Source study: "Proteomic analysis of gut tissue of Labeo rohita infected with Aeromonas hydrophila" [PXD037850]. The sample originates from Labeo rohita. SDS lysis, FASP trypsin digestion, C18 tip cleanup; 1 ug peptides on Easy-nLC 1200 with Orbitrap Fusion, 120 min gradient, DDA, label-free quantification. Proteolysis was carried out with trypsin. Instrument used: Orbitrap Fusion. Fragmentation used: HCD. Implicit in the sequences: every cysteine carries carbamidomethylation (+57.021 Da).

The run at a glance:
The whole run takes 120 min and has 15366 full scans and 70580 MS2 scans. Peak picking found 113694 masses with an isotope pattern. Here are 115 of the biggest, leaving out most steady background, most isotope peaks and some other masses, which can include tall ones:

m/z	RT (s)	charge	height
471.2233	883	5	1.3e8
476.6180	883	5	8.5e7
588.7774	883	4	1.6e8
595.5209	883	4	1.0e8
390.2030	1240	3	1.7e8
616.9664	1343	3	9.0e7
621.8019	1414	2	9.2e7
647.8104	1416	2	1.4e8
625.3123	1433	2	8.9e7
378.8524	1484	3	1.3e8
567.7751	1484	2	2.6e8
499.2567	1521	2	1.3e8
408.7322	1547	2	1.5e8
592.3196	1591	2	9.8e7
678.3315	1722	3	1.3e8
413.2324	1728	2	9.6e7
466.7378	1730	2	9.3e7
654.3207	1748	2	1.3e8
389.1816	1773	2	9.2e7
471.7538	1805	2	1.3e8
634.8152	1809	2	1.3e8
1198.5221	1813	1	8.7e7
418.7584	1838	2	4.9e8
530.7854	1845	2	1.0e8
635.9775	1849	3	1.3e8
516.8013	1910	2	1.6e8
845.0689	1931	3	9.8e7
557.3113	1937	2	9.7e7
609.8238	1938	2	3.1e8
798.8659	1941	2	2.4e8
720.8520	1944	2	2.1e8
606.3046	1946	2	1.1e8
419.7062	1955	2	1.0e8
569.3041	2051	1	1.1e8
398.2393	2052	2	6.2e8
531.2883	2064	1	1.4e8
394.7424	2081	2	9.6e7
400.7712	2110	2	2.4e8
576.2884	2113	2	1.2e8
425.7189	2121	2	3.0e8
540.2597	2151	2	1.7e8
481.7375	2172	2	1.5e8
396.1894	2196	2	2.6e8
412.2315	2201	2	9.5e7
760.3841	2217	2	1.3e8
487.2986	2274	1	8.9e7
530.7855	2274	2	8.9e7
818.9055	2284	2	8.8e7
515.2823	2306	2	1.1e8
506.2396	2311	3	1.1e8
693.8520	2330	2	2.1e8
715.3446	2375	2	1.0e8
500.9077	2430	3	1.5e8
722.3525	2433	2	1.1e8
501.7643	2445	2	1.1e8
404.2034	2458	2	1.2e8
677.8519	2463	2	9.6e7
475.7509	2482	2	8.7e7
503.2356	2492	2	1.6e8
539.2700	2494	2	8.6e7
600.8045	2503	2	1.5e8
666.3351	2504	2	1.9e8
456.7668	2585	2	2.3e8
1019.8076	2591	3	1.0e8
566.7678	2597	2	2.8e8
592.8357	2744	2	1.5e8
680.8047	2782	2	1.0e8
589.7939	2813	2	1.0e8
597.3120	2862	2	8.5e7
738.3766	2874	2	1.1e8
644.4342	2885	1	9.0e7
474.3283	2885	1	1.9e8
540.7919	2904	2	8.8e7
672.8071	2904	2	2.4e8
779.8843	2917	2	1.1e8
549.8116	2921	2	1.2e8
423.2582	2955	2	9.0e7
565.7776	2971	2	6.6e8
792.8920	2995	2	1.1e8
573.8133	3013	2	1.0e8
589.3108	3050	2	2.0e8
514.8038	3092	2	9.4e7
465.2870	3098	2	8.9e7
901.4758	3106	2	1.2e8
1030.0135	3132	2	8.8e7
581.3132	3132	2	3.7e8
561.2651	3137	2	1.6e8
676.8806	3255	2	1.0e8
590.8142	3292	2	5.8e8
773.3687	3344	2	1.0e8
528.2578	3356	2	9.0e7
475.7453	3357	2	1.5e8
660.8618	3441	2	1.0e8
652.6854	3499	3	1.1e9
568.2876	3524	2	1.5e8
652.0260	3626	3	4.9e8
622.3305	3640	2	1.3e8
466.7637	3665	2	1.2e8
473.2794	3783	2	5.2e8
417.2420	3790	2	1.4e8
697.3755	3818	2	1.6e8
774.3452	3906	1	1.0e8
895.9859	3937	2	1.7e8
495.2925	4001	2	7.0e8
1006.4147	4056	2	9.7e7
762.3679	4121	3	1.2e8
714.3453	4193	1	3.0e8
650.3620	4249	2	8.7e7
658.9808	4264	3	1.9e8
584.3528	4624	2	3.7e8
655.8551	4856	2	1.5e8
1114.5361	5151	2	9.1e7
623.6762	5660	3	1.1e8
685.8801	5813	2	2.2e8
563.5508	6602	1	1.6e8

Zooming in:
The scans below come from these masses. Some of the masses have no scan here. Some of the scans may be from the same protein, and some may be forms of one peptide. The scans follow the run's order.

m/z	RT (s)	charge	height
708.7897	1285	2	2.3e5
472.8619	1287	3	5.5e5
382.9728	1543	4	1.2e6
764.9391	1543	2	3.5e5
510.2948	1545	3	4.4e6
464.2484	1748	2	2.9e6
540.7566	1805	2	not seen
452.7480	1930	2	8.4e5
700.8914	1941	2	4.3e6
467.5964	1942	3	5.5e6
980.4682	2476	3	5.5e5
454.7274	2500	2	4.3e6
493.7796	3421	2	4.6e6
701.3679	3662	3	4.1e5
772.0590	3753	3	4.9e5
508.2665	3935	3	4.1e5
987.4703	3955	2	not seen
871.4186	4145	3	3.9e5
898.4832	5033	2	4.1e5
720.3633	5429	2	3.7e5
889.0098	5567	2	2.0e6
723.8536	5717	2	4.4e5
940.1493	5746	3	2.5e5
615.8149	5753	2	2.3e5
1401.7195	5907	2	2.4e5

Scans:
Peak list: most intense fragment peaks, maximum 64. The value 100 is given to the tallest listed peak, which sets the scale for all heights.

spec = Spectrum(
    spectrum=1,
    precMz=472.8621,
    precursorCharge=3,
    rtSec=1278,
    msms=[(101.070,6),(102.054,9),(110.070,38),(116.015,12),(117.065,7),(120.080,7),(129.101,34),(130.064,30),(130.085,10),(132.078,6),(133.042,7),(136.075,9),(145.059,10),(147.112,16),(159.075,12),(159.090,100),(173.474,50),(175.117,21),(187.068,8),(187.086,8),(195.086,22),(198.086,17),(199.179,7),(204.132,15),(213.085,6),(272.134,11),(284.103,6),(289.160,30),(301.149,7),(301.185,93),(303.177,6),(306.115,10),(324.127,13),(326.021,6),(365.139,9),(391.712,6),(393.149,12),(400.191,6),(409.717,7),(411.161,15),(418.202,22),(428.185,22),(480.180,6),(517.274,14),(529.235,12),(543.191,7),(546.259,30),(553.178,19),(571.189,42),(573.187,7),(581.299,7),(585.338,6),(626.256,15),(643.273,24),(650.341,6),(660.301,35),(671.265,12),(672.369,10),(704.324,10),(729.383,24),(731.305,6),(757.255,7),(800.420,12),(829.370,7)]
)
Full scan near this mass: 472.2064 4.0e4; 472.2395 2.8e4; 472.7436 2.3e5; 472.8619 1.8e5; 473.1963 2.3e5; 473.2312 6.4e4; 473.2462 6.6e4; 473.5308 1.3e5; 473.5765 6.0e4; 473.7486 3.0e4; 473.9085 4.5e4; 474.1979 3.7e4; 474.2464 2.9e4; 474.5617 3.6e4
Peptide: HGESCWNQENR
Reliability: 0.99
Annotation: 175.117 y1 | 289.160 y2 | 418.202 y3 | 546.259 y4 | 660.301 y5 | 195.086 b2 | 324.127 b3 | 411.161 b4 | 571.189 b5 | 272.134 y2-17 | 400.191 y3-18 | 529.235 y4-17 | 643.273 y5-17 | 306.115 b3-18 | 393.149 b4-18 | 553.178 b5-18 | 543.191 a5 | 159.075 int. GE-28 | 187.068 int. GE | 101.070 Q immonium | 102.054 E immonium | 110.070 H immonium | 133.042 C(cam) immonium | 159.090 W immonium

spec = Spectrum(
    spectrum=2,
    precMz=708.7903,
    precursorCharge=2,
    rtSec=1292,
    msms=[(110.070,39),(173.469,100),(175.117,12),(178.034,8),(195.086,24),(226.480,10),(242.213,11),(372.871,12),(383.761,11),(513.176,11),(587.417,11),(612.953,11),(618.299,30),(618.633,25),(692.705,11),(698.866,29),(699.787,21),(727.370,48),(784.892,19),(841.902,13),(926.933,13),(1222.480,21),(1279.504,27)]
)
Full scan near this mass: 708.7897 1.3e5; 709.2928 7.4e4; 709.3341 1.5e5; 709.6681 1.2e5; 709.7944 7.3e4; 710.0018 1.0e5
Peptide: HGESCWNQENR
Reliability: 0.90
Annotation: 175.117 y1 | 1222.480 y9 | 1279.504 y10 | 195.086 b2 | 699.787 prec-18^2+ | 110.070 H immonium

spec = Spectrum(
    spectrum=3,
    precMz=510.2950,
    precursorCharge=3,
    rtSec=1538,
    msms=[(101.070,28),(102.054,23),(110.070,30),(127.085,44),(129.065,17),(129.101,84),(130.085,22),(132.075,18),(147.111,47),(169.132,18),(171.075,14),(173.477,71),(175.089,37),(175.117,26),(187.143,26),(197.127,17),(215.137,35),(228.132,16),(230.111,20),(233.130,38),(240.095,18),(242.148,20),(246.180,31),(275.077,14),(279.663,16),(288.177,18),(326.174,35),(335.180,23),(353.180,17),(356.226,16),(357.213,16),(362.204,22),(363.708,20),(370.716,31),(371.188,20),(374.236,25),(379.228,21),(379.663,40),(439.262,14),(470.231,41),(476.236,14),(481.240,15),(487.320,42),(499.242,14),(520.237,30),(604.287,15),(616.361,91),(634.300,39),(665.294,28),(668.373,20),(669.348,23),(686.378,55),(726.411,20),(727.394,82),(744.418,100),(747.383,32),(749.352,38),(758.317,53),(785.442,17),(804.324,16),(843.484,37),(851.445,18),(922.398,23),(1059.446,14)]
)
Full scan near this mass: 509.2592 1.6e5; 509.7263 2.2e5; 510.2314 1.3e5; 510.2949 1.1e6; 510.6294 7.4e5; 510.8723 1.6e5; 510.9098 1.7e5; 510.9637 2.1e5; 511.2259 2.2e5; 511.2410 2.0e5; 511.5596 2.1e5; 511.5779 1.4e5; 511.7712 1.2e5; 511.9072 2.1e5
Peptide: KKAESQLQELQVK
Reliability: 0.99
Annotation: 147.111 y1 | 246.180 y2 | 374.236 y3 | 487.320 y4 | 616.361 y5 | 744.418 y6 | 129.101 b2^2+ | 785.442 b7 | 130.085 y1-17 | 356.226 y3-18 | 357.213 y3-17 | 726.411 y6-18 | 727.394 y6-17 | 363.708 y6-18^2+ | 439.262 b4-18 | 353.180 int. LQE-18 | 371.188 int. LQE | 101.070 Q immonium | 102.054 E immonium

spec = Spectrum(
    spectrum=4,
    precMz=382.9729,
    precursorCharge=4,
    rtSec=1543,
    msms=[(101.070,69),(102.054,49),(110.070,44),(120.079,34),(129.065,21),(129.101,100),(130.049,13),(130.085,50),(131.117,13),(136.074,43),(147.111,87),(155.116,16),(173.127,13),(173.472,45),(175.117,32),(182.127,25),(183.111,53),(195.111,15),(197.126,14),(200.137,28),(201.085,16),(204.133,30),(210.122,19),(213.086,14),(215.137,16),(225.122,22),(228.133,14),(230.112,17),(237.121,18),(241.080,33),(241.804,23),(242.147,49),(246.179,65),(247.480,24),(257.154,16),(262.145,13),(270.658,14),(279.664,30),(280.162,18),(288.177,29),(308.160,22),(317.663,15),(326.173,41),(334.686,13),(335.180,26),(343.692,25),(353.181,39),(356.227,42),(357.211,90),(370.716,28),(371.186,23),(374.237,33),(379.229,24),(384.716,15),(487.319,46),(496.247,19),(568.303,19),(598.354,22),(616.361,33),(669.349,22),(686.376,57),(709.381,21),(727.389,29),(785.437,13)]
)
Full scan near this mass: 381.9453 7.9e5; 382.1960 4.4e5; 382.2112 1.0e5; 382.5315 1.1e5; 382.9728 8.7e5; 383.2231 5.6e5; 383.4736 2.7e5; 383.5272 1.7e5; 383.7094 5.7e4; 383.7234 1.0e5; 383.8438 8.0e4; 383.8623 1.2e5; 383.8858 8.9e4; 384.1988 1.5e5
Same neutral mass as scan 3, at another charge and at about the same time. The peaks in common include that scan's b2^2+, b7, y1, y2, y3, y4 and y5.
Peptide: KKAESQLQELQVK
Reliability: 0.99
Annotation: 147.111 y1 | 246.179 y2 | 374.237 y3 | 487.319 y4 | 616.361 y5 | 129.101 b2^2+ | 785.437 b7 | 130.085 y1-17 | 356.227 y3-18 | 357.211 y3-17 | 598.354 y5-18 | 727.389 y6-17 | 384.716 b7-17^2+ | 353.181 int. LQE-18 | 371.186 int. LQE | 101.070 Q immonium | 102.054 E immonium

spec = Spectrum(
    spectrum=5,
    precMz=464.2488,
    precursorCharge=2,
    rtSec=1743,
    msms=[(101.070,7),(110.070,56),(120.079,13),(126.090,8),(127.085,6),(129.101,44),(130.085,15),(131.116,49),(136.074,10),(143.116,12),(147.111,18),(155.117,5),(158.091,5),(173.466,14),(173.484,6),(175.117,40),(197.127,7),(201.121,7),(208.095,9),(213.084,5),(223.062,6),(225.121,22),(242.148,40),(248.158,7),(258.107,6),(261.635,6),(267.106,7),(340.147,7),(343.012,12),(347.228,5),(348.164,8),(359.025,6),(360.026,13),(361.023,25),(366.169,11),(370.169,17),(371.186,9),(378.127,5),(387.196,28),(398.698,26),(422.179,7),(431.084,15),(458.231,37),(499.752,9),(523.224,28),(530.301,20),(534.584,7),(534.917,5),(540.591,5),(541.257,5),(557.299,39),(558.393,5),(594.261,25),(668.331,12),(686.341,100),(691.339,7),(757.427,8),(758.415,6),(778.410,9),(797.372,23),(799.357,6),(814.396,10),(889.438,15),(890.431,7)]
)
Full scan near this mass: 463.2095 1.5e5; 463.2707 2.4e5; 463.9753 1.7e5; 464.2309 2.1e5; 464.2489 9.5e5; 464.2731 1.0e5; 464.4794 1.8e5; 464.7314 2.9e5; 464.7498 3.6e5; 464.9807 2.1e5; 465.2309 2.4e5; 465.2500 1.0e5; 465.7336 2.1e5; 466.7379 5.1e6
Peptide: LQEVAPDR
Reliability: 0.99
Annotation: 175.117 y1 | 387.196 y3 | 458.231 y4 | 557.299 y5 | 686.341 y6 | 814.396 y7 | 242.148 b2 | 371.186 b3 | 158.091 y1-17 | 370.169 y3-17 | 668.331 y6-18 | 797.372 y7-17 | 398.698 y7-18^2+ | 225.121 b2-17 | 213.084 int. PD | 258.107 int. QE | 101.070 Q immonium

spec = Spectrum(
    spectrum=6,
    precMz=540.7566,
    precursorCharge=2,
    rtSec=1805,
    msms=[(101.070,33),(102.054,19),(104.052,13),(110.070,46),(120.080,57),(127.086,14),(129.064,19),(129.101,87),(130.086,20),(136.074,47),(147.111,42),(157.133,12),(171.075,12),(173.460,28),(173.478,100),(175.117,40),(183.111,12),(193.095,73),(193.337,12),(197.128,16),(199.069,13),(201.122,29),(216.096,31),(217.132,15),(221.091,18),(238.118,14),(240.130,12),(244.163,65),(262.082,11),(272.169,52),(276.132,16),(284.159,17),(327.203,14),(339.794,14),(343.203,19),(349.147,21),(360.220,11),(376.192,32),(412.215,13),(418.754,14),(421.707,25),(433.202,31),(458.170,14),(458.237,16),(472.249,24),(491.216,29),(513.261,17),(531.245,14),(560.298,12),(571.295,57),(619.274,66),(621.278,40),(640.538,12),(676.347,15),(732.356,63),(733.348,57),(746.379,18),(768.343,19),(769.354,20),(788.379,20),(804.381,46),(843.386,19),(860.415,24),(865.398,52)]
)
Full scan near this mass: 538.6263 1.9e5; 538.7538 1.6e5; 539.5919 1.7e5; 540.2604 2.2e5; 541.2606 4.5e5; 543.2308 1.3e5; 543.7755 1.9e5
Peptide: GYQLQDNSR
Reliability: 0.95
Annotation: 175.117 y1 | 376.192 y3 | 491.216 y4 | 619.274 y5 | 732.356 y6 | 860.415 y7 | 221.091 b2 | 349.147 b3 | 843.386 y7-17 | 421.707 y7-18^2+ | 193.095 a2 | 101.070 Q immonium | 136.074 Y immonium

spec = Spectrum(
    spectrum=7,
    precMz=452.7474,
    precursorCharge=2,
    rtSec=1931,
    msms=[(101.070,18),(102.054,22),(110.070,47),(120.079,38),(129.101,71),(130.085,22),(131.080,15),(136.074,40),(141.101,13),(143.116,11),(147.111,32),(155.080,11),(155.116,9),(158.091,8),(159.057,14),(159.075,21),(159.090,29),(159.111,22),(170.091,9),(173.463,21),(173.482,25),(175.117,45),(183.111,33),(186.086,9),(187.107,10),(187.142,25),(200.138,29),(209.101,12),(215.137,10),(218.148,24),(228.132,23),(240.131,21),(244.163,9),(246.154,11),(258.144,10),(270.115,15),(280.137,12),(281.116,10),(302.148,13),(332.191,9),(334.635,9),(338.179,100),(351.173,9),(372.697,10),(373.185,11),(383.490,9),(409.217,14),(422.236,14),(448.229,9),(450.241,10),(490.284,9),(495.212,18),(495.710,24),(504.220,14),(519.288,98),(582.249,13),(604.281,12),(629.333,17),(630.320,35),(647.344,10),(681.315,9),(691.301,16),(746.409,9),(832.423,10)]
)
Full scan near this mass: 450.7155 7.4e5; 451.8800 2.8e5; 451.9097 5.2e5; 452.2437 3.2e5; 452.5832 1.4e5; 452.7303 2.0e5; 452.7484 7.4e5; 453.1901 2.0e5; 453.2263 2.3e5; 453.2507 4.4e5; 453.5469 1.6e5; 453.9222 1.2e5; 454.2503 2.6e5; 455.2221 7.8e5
Peptide: ASVQPGFAK
Reliability: 0.99
Annotation: 147.111 y1 | 218.148 y2 | 422.236 y4 | 519.288 y5 | 647.344 y6 | 746.409 y7 | 159.075 b2 | 258.144 b3 | 129.101 y1-18 | 130.085 y1-17 | 200.138 y2-18 | 630.320 y6-17 | 240.131 b3-18 | 131.080 a2 | 302.148 int. PGF | 373.185 int. PGFA | 101.070 Q immonium | 120.079 F immonium

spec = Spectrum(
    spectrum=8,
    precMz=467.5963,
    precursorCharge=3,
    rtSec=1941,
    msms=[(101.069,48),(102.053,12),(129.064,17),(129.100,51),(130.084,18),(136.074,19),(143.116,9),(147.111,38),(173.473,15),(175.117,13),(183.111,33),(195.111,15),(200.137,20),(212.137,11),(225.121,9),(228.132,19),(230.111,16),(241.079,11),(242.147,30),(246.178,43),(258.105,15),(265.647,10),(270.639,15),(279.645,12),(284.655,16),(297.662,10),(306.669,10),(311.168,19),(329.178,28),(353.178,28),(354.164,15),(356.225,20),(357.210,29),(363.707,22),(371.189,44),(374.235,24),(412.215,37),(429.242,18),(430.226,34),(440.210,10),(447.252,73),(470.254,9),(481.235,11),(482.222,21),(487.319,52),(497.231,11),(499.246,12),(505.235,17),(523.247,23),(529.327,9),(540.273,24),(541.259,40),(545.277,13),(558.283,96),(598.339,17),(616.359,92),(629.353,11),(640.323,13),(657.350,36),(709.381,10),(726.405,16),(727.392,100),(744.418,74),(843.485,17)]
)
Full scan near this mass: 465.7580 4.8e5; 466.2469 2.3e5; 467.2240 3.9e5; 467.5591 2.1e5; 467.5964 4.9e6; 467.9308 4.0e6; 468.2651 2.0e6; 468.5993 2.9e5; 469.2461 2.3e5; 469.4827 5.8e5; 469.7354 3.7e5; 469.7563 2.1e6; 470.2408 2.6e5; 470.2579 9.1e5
Compared with scan 4, the neutral mass is about 128.10 Da lighter. The peaks in common include scan 4's y1, y2, y3, y4 and y5. Shifted by that mass: scan 4's b7 to 657.350 (b6 here).
Peptide: KAESQLQELQVK
Reliability: 0.99
Annotation: 147.111 y1 | 246.178 y2 | 374.235 y3 | 487.319 y4 | 616.359 y5 | 744.418 y6 | 200.137 b2 | 329.178 b3 | 657.350 b6 | 129.100 y1-18 | 130.084 y1-17 | 356.225 y3-18 | 357.210 y3-17 | 726.405 y6-18 | 727.392 y6-17 | 363.707 y6-18^2+ | 183.111 b2-17 | 311.168 b3-18 | 640.323 b6-17 | 629.353 a6 | 353.178 int. LQE-18 | 371.189 int. LQE | 470.254 int. ELQV | 499.246 int. QLQE | 101.069 Q immonium | 102.053 E immonium

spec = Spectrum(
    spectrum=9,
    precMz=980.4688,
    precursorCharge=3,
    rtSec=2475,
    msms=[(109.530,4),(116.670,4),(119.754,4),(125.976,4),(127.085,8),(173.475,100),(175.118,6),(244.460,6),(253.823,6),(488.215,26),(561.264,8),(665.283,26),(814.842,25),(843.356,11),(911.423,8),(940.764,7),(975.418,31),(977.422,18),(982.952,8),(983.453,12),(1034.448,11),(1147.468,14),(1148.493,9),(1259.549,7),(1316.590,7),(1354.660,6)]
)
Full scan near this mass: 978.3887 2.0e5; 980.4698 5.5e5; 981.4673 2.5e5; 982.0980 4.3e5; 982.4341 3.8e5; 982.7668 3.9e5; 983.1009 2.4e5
Peptide: none found

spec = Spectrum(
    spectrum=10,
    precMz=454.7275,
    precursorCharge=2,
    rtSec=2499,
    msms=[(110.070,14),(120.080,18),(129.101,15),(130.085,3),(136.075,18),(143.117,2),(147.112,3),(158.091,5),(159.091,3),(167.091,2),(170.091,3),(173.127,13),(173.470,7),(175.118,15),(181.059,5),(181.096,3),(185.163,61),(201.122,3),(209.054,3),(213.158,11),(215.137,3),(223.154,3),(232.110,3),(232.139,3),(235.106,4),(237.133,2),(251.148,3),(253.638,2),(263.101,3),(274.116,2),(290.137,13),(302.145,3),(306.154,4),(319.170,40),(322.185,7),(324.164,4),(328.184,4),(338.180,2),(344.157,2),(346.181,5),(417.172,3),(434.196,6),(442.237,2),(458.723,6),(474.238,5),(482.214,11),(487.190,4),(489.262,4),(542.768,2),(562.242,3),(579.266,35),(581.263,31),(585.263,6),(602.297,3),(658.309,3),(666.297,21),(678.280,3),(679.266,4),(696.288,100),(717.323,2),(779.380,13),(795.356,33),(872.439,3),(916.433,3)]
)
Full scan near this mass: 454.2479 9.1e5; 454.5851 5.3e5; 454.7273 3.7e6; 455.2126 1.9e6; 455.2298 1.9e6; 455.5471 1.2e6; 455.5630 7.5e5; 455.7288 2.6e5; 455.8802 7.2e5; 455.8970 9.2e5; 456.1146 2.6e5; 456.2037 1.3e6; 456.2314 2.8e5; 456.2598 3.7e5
Peptide: VLDNYER
Reliability: 0.35
Annotation: 175.118 y1 | 581.263 y4 | 696.288 y5 | 213.158 b2 | 328.184 b3 | 158.091 y1-17 | 678.280 y5-18 | 679.266 y5-17 | 185.163 a2 | 136.075 Y immonium
Likely interfering peptide: NM[+15.9949]SVHLSPCFR, charge 3, m/z 455.21; its peaks: 322.185 y2 | 482.214 y3 | 579.266 y4 | 666.297 y5 | 779.380 y6 | 916.433 y7

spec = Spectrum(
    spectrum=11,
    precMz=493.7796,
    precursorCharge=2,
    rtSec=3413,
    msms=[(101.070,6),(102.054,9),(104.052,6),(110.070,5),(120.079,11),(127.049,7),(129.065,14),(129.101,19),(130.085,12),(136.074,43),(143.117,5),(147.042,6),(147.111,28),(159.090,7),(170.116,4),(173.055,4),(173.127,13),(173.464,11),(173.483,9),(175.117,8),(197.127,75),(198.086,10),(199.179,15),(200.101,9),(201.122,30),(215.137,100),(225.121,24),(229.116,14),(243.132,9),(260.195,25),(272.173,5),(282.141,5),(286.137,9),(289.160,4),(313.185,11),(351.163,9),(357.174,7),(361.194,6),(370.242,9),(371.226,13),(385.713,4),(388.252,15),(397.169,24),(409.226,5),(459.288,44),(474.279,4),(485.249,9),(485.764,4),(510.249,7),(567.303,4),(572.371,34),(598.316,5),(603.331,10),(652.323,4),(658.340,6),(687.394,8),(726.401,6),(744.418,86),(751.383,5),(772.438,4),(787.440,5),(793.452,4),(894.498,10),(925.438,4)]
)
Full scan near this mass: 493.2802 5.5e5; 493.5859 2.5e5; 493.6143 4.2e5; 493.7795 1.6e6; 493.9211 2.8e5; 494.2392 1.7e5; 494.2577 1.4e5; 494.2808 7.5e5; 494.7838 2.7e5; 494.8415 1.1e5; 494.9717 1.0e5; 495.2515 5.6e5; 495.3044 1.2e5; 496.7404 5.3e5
Peptide: EIGDLAQLK
Reliability: 0.99
Annotation: 147.111 y1 | 260.195 y2 | 388.252 y3 | 459.288 y4 | 572.371 y5 | 687.394 y6 | 744.418 y7 | 243.132 b2 | 129.101 y1-18 | 130.085 y1-17 | 370.242 y3-18 | 371.226 y3-17 | 726.401 y7-18 | 225.121 b2-18 | 282.141 b3-18 | 397.169 b4-18 | 510.249 b5-18 | 102.054 a1 | 215.137 a2 | 173.055 int. GD | 200.101 int. AQ | 201.122 int. DL-28 | 229.116 int. DL | 286.137 int. IGD | 313.185 int. LAQ | 357.174 int. GDLA | 101.070 Q immonium

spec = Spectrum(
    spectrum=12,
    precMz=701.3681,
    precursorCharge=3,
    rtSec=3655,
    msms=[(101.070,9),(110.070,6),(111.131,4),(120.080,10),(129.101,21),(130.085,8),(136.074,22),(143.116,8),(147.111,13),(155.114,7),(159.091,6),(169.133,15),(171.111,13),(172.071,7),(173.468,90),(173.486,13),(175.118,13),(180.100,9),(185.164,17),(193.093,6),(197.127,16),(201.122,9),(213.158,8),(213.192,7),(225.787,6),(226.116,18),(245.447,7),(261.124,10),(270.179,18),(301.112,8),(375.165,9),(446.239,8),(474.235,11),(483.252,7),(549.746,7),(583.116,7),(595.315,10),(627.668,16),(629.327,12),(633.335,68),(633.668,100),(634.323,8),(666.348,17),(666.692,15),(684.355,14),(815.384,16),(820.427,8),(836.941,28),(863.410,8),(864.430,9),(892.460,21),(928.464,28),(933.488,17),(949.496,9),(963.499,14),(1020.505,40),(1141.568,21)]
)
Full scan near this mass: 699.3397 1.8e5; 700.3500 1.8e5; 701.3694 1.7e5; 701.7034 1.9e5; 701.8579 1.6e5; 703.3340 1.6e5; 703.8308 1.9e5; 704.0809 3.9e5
Peptide: unidentified

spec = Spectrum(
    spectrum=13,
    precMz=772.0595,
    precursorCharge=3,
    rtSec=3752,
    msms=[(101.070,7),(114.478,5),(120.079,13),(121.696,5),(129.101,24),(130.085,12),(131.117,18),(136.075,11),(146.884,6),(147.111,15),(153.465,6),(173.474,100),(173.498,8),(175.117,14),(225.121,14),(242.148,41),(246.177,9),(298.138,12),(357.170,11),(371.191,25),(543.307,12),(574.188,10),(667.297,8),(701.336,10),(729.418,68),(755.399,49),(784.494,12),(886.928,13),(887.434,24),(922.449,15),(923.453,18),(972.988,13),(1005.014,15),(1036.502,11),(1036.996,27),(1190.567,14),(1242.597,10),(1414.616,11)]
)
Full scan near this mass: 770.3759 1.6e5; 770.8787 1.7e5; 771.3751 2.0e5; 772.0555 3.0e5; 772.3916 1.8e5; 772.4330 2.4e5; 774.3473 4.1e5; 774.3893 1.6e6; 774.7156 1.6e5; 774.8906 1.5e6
Peptide: LQEVAPDRVDPFM[+15.9949]ANAPAEVK at M+1
Reliability: 0.70
Alternative assignments: LQEVAPDRVDP[+15.9949]FMANAPAEVK at M+1 0.15
The doubt is over which residue is modified.
Annotation (first sequence): 147.111 y1 | 246.177 y2 | 543.307 y5 | 1190.567 y11 | 886.928 y16^2+ | 922.449 y17^2+ | 1036.502 y19^2+ | 242.148 b2 | 371.191 b3 | 129.101 y1-18 | 130.085 y1-17 | 225.121 b2-17 | 298.138 int. PAE | 357.170 int. QEV | 101.070 Q immonium | 120.079 F immonium | 887.434 y16^2+ 13C | 1036.996 y19^2+ 13C

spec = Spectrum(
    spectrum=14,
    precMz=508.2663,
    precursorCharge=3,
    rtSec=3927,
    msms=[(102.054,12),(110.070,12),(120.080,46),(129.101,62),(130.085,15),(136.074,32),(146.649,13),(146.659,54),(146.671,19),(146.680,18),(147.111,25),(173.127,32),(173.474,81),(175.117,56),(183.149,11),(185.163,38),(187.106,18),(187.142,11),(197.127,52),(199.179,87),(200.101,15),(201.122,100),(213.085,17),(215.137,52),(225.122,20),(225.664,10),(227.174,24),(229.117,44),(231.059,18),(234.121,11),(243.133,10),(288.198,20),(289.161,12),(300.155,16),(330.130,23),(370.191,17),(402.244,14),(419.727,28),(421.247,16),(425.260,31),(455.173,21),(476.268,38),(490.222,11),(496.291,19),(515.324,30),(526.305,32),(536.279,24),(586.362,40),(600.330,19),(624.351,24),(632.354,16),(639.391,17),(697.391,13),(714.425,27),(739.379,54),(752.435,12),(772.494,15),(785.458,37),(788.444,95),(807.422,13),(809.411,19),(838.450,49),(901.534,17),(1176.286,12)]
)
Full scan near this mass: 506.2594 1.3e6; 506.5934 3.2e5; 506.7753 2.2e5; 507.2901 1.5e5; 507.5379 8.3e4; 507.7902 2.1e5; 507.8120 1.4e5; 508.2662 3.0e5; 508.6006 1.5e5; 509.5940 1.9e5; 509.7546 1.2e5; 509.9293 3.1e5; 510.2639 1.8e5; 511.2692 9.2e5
Peptide: ELDDVLVDQAHLR
Reliability: 0.99
Annotation: 175.117 y1 | 288.198 y2 | 425.260 y3 | 496.291 y4 | 624.351 y5 | 739.379 y6 | 370.191 y6^2+ | 838.450 y7 | 419.727 y7^2+ | 476.268 y8^2+ | 243.133 b2 | 225.122 b2-18 | 455.173 b4-18 | 102.054 a1 | 215.137 a2 | 330.130 int. DDV | 110.070 H immonium

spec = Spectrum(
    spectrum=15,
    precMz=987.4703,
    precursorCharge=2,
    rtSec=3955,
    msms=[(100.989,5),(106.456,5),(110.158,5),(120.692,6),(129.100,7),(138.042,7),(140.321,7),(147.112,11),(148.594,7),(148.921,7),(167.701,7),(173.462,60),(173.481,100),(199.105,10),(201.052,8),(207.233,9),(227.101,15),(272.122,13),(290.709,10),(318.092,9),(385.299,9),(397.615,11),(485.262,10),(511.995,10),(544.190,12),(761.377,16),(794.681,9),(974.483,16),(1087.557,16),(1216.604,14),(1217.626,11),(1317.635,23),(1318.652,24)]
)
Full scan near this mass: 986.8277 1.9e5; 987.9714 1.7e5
Peptide: SDDPELTELNVNNSDAIK
Reliability: 0.90
Annotation: 147.112 y1 | 761.377 y7 | 974.483 y9 | 1087.557 y10 | 1216.604 y11 | 318.092 b3 | 544.190 b5 | 129.100 y1-18

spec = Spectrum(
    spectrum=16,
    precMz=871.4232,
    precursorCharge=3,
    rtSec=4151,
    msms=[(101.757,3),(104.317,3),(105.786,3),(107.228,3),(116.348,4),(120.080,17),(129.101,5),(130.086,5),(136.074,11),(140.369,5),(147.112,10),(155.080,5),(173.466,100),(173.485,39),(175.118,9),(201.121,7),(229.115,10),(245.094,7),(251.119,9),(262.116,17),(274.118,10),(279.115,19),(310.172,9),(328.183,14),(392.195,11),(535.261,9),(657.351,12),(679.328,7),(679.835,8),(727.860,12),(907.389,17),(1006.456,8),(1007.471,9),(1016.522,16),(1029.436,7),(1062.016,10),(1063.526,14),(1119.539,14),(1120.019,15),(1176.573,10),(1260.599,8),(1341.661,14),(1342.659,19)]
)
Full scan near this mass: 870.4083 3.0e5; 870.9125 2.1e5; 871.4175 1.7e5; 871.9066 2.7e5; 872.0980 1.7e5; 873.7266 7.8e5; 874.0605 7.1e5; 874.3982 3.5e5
Peptide: FNLDGSAERPAPPPDVEYPLDGQK
Reliability: 0.90
Annotation: 147.112 y1 | 657.351 y6 | 1260.599 y11 | 679.328 y12^2+ | 727.860 y13^2+ | 1062.016 y20^2+ | 1119.539 y21^2+ | 262.116 b2 | 129.101 y1-18 | 130.086 y1-17 | 245.094 b2-17 | 120.080 F immonium | 136.074 Y immonium | 679.835 y12^2+ 13C

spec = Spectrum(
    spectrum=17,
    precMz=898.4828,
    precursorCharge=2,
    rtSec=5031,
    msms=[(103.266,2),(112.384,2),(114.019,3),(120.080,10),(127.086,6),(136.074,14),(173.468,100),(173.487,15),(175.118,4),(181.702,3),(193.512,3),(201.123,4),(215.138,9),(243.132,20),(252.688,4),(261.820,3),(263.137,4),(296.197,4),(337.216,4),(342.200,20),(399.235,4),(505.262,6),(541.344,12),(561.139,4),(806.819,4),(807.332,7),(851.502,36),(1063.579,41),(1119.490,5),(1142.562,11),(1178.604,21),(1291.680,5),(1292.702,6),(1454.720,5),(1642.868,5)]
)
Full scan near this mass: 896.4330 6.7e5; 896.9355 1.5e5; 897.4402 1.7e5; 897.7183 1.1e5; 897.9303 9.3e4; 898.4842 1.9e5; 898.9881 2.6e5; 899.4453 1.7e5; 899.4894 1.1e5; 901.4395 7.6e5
Peptide: ELVYIDPDPNVPVGLR
Reliability: 0.99
Annotation: 175.118 y1 | 541.344 y5 | 851.502 y8 | 1063.579 y10 | 1178.604 y11 | 1291.680 y12 | 243.132 b2 | 342.200 b3 | 505.262 b4 | 215.138 a2 | 263.137 int. VY | 296.197 int. VPV | 136.074 Y immonium

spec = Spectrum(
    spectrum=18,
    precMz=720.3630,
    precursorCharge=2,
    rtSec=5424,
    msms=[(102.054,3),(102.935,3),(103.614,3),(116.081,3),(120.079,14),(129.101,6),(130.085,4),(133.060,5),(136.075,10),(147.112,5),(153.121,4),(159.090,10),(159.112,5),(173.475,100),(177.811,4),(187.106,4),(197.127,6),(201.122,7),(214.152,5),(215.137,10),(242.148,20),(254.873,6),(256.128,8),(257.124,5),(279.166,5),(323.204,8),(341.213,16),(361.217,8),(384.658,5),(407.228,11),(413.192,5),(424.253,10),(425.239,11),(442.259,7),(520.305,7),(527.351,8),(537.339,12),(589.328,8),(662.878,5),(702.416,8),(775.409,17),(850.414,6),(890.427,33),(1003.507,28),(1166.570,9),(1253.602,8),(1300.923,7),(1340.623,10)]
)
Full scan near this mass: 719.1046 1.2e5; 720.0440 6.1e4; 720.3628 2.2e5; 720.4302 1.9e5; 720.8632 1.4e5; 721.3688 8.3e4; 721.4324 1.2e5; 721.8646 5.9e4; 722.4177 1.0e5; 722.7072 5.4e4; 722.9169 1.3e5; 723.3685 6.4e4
Peptide: VSSYLDWIDSVR
Reliability: 0.99
Annotation: 361.217 y3 | 589.328 y5 | 775.409 y6 | 890.427 y7 | 1003.507 y8 | 1166.570 y9 | 1253.602 y10 | 1340.623 y11 | 187.106 b2 | 256.128 b3-18 | 159.112 a2 | 136.075 Y immonium | 159.090 W immonium

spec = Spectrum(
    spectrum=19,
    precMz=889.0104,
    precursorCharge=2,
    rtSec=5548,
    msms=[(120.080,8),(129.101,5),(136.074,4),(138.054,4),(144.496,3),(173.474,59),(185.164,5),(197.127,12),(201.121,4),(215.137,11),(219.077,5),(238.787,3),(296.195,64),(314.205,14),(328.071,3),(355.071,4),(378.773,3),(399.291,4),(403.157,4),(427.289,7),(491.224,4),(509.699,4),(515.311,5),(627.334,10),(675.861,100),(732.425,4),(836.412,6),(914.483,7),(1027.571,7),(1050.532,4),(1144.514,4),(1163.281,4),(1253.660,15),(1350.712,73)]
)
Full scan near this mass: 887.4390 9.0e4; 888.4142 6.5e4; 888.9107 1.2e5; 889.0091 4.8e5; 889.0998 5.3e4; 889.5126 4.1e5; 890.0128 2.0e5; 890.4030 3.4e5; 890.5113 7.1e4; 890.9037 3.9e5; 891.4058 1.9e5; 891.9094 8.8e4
Peptide: LTVLPPELGNLDLTGPK
Reliability: 0.90
Annotation: 515.311 y5 | 914.483 y9 | 1027.571 y10 | 1253.660 y12 | 627.334 y12^2+ | 1350.712 y13 | 675.861 y13^2+ | 215.137 b2 | 314.205 b3 | 427.289 b4 | 129.101 y1-18 | 197.127 b2-18 | 296.195 b3-18 | 732.425 b7-18 | 399.291 a4 | 201.121 int. TV

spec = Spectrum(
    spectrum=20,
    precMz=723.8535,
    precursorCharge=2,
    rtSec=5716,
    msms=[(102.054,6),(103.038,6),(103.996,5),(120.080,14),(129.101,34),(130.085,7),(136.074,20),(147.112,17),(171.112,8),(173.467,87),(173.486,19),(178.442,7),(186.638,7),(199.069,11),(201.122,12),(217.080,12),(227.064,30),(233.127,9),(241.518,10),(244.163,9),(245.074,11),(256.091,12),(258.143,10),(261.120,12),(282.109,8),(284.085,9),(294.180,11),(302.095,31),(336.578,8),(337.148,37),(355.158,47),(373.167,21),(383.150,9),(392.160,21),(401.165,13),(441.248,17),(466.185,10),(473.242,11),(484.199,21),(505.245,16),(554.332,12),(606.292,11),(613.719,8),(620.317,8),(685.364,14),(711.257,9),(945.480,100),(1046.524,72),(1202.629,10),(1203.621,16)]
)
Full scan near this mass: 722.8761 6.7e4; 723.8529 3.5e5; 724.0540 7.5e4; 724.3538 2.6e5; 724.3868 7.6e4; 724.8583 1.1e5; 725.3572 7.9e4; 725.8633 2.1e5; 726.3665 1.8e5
Peptide: EDGVTPYMLFFK
Reliability: 0.99
Annotation: 147.112 y1 | 294.180 y2 | 441.248 y3 | 554.332 y4 | 685.364 y5 | 945.480 y7 | 473.242 y7^2+ | 1046.524 y8 | 1202.629 y10 | 245.074 b2 | 302.095 b3 | 401.165 b4 | 129.101 y1-18 | 130.085 y1-17 | 227.064 b2-18 | 284.085 b3-18 | 383.150 b4-18 | 484.199 b5-18 | 102.054 a1 | 217.080 a2 | 373.167 a4 | 201.122 int. VT | 233.127 int. PY-28 | 258.143 int. GVT | 261.120 int. PY | 392.160 int. PYM | 505.245 int. PYML | 120.080 F immonium | 136.074 Y immonium

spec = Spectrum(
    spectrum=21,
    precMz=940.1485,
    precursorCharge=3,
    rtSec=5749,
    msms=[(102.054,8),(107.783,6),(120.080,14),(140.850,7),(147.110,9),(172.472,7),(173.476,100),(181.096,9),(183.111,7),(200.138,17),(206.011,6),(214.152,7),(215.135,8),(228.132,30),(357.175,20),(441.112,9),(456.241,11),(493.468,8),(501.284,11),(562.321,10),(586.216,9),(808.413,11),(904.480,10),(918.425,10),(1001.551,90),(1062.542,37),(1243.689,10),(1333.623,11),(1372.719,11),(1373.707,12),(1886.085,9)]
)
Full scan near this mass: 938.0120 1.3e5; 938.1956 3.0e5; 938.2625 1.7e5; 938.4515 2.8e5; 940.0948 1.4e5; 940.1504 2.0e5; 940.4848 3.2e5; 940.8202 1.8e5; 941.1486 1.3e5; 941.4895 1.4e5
Peptide: NLEVLNM[+15.9949]FNNQIEELPTQISSLQK
Reliability: 0.90
Annotation: 147.110 y1 | 562.321 y5 | 1001.551 y9 | 501.284 y9^2+ | 1243.689 y11 | 1372.719 y12 | 228.132 b2 | 357.175 b3 | 456.241 b4 | 1333.623 b11 | 200.138 a2 | 102.054 E immonium | 120.080 F immonium

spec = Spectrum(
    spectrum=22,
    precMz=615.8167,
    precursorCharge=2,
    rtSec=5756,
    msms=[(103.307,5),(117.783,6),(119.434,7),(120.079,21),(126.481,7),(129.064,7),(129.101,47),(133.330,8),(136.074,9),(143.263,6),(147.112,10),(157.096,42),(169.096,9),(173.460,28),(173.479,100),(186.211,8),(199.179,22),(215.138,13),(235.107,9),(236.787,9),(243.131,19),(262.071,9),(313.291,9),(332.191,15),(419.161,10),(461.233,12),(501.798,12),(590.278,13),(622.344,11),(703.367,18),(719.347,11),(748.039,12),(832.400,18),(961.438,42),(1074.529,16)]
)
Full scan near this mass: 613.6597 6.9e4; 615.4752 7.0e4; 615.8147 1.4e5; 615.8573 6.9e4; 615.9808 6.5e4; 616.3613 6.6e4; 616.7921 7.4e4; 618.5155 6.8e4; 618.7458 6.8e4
Peptide: unassigned

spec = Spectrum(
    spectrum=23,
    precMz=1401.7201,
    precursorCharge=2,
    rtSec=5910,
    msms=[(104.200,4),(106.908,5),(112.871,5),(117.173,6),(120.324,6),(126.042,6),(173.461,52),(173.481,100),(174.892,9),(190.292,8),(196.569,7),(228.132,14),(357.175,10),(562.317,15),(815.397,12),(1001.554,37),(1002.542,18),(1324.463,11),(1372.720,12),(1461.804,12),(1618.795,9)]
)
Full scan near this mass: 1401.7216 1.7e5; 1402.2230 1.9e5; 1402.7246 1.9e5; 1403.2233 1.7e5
Compared with scan 21, this peptide measures about 16.00 Da lighter. Recurring here: that scan's b2, b3, y5, y9 and y12.
Peptide: NLEVLNMFNNQIEELPTQISSLQK
Reliability: 0.60
Annotation: 562.317 y5 | 1001.554 y9 | 1372.720 y12 | 228.132 b2 | 357.175 b3

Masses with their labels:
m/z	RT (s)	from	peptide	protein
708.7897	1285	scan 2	HGESCWNQENR	Phosphoglycerate mutase (A0ABQ8MZG6)
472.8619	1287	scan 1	HGESCWNQENR	Phosphoglycerate mutase (A0ABQ8MZG6)
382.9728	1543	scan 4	KKAESQLQELQVK	Myosin-9 (A0ABQ8ML25)
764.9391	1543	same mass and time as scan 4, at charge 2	KKAESQLQELQVK	Myosin-9 (A0ABQ8ML25)
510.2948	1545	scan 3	KKAESQLQELQVK	Myosin-9 (A0ABQ8ML25)
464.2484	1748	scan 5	LQEVAPDR	tpt1
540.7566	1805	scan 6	GYQLQDNSR	Vitamin K-dependent protein C (A0ABQ8MYW8)
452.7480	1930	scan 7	ASVQPGFAK	Ferroptosis suppressor protein 1 (A0ABQ8M623)
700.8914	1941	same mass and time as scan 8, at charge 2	KAESQLQELQVK	Myosin-9 (A0ABQ8ML25)
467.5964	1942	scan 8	KAESQLQELQVK	Myosin-9 (A0ABQ8ML25)
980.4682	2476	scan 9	unlabelled	-
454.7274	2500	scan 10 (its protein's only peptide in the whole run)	VLDNYER (only a guess)	Ubiquitin-like modifier-activating enzyme ATG7 (A0A498NJK5), if the peptide is right (rests on one peptide)
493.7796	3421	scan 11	EIGDLAQLK	Ras suppressor protein 1 (A0A498N579)
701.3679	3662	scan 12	unlabelled	-
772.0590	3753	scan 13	LQEVAPDRVDPFM[+15.9949]ANAPAEVK at M+1 (site uncertain)	tpt1
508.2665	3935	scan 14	ELDDVLVDQAHLR	Myosin-9 (A0ABQ8ML25)
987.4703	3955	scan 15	SDDPELTELNVNNSDAIK	Leiomodin-1 (A0ABQ8MFE5)
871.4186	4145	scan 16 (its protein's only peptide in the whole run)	FNLDGSAERPAPPPDVEYPLDGQK	Actin-related protein 10 (A0ABQ8LNX8) (rests on one peptide)
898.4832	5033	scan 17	ELVYIDPDPNVPVGLR	Leiomodin-1 (A0ABQ8MFE5)
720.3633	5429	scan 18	VSSYLDWIDSVR	Vitamin K-dependent protein C (A0ABQ8MYW8)
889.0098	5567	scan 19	LTVLPPELGNLDLTGPK	Ras suppressor protein 1 (A0A498N579)
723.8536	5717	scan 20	EDGVTPYMLFFK	tpt1
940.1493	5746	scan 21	NLEVLNM[+15.9949]FNNQIEELPTQISSLQK	Ras suppressor protein 1 (A0A498N579)
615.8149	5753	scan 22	unlabelled	-
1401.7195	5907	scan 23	NLEVLNMFNNQIEELPTQISSLQK (uncertain)	Ras suppressor protein 1 (A0A498N579), if the peptide is right

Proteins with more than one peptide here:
- Scans 3, 4, 8 and 14: 3 peptides of Myosin-9 (H4Q32_011762, A0ABQ8ML25). These scans cover residues 1217-1229 and 1390-1402 of its 1926 residues.
- Scans 5, 13 and 20: 3 peptides of Translationally-controlled tumor protein homolog (tpt1, Q98SJ7). These scans cover residues 102-122 and 152-163 of its 171 residues.
- Scans 6 and 18: 2 peptides of Vitamin K-dependent protein C (H4Q32_003840, A0ABQ8MYW8). These scans cover residues 156-164 and 418-429 of its 435 residues.
- Scans 11, 19 and 21: 3 peptides of Ras suppressor protein 1 (ROHU_019682, A0A498N579). These scans cover residues 64-87, 175-183 and 192-208 of its 277 residues. Scan 23 may belong here too.
- Scans 15 and 17: 2 peptides of Leiomodin-1 (H4Q32_007248, A0ABQ8MFE5). These scans cover residues 78-93 and 399-416 of its 703 residues.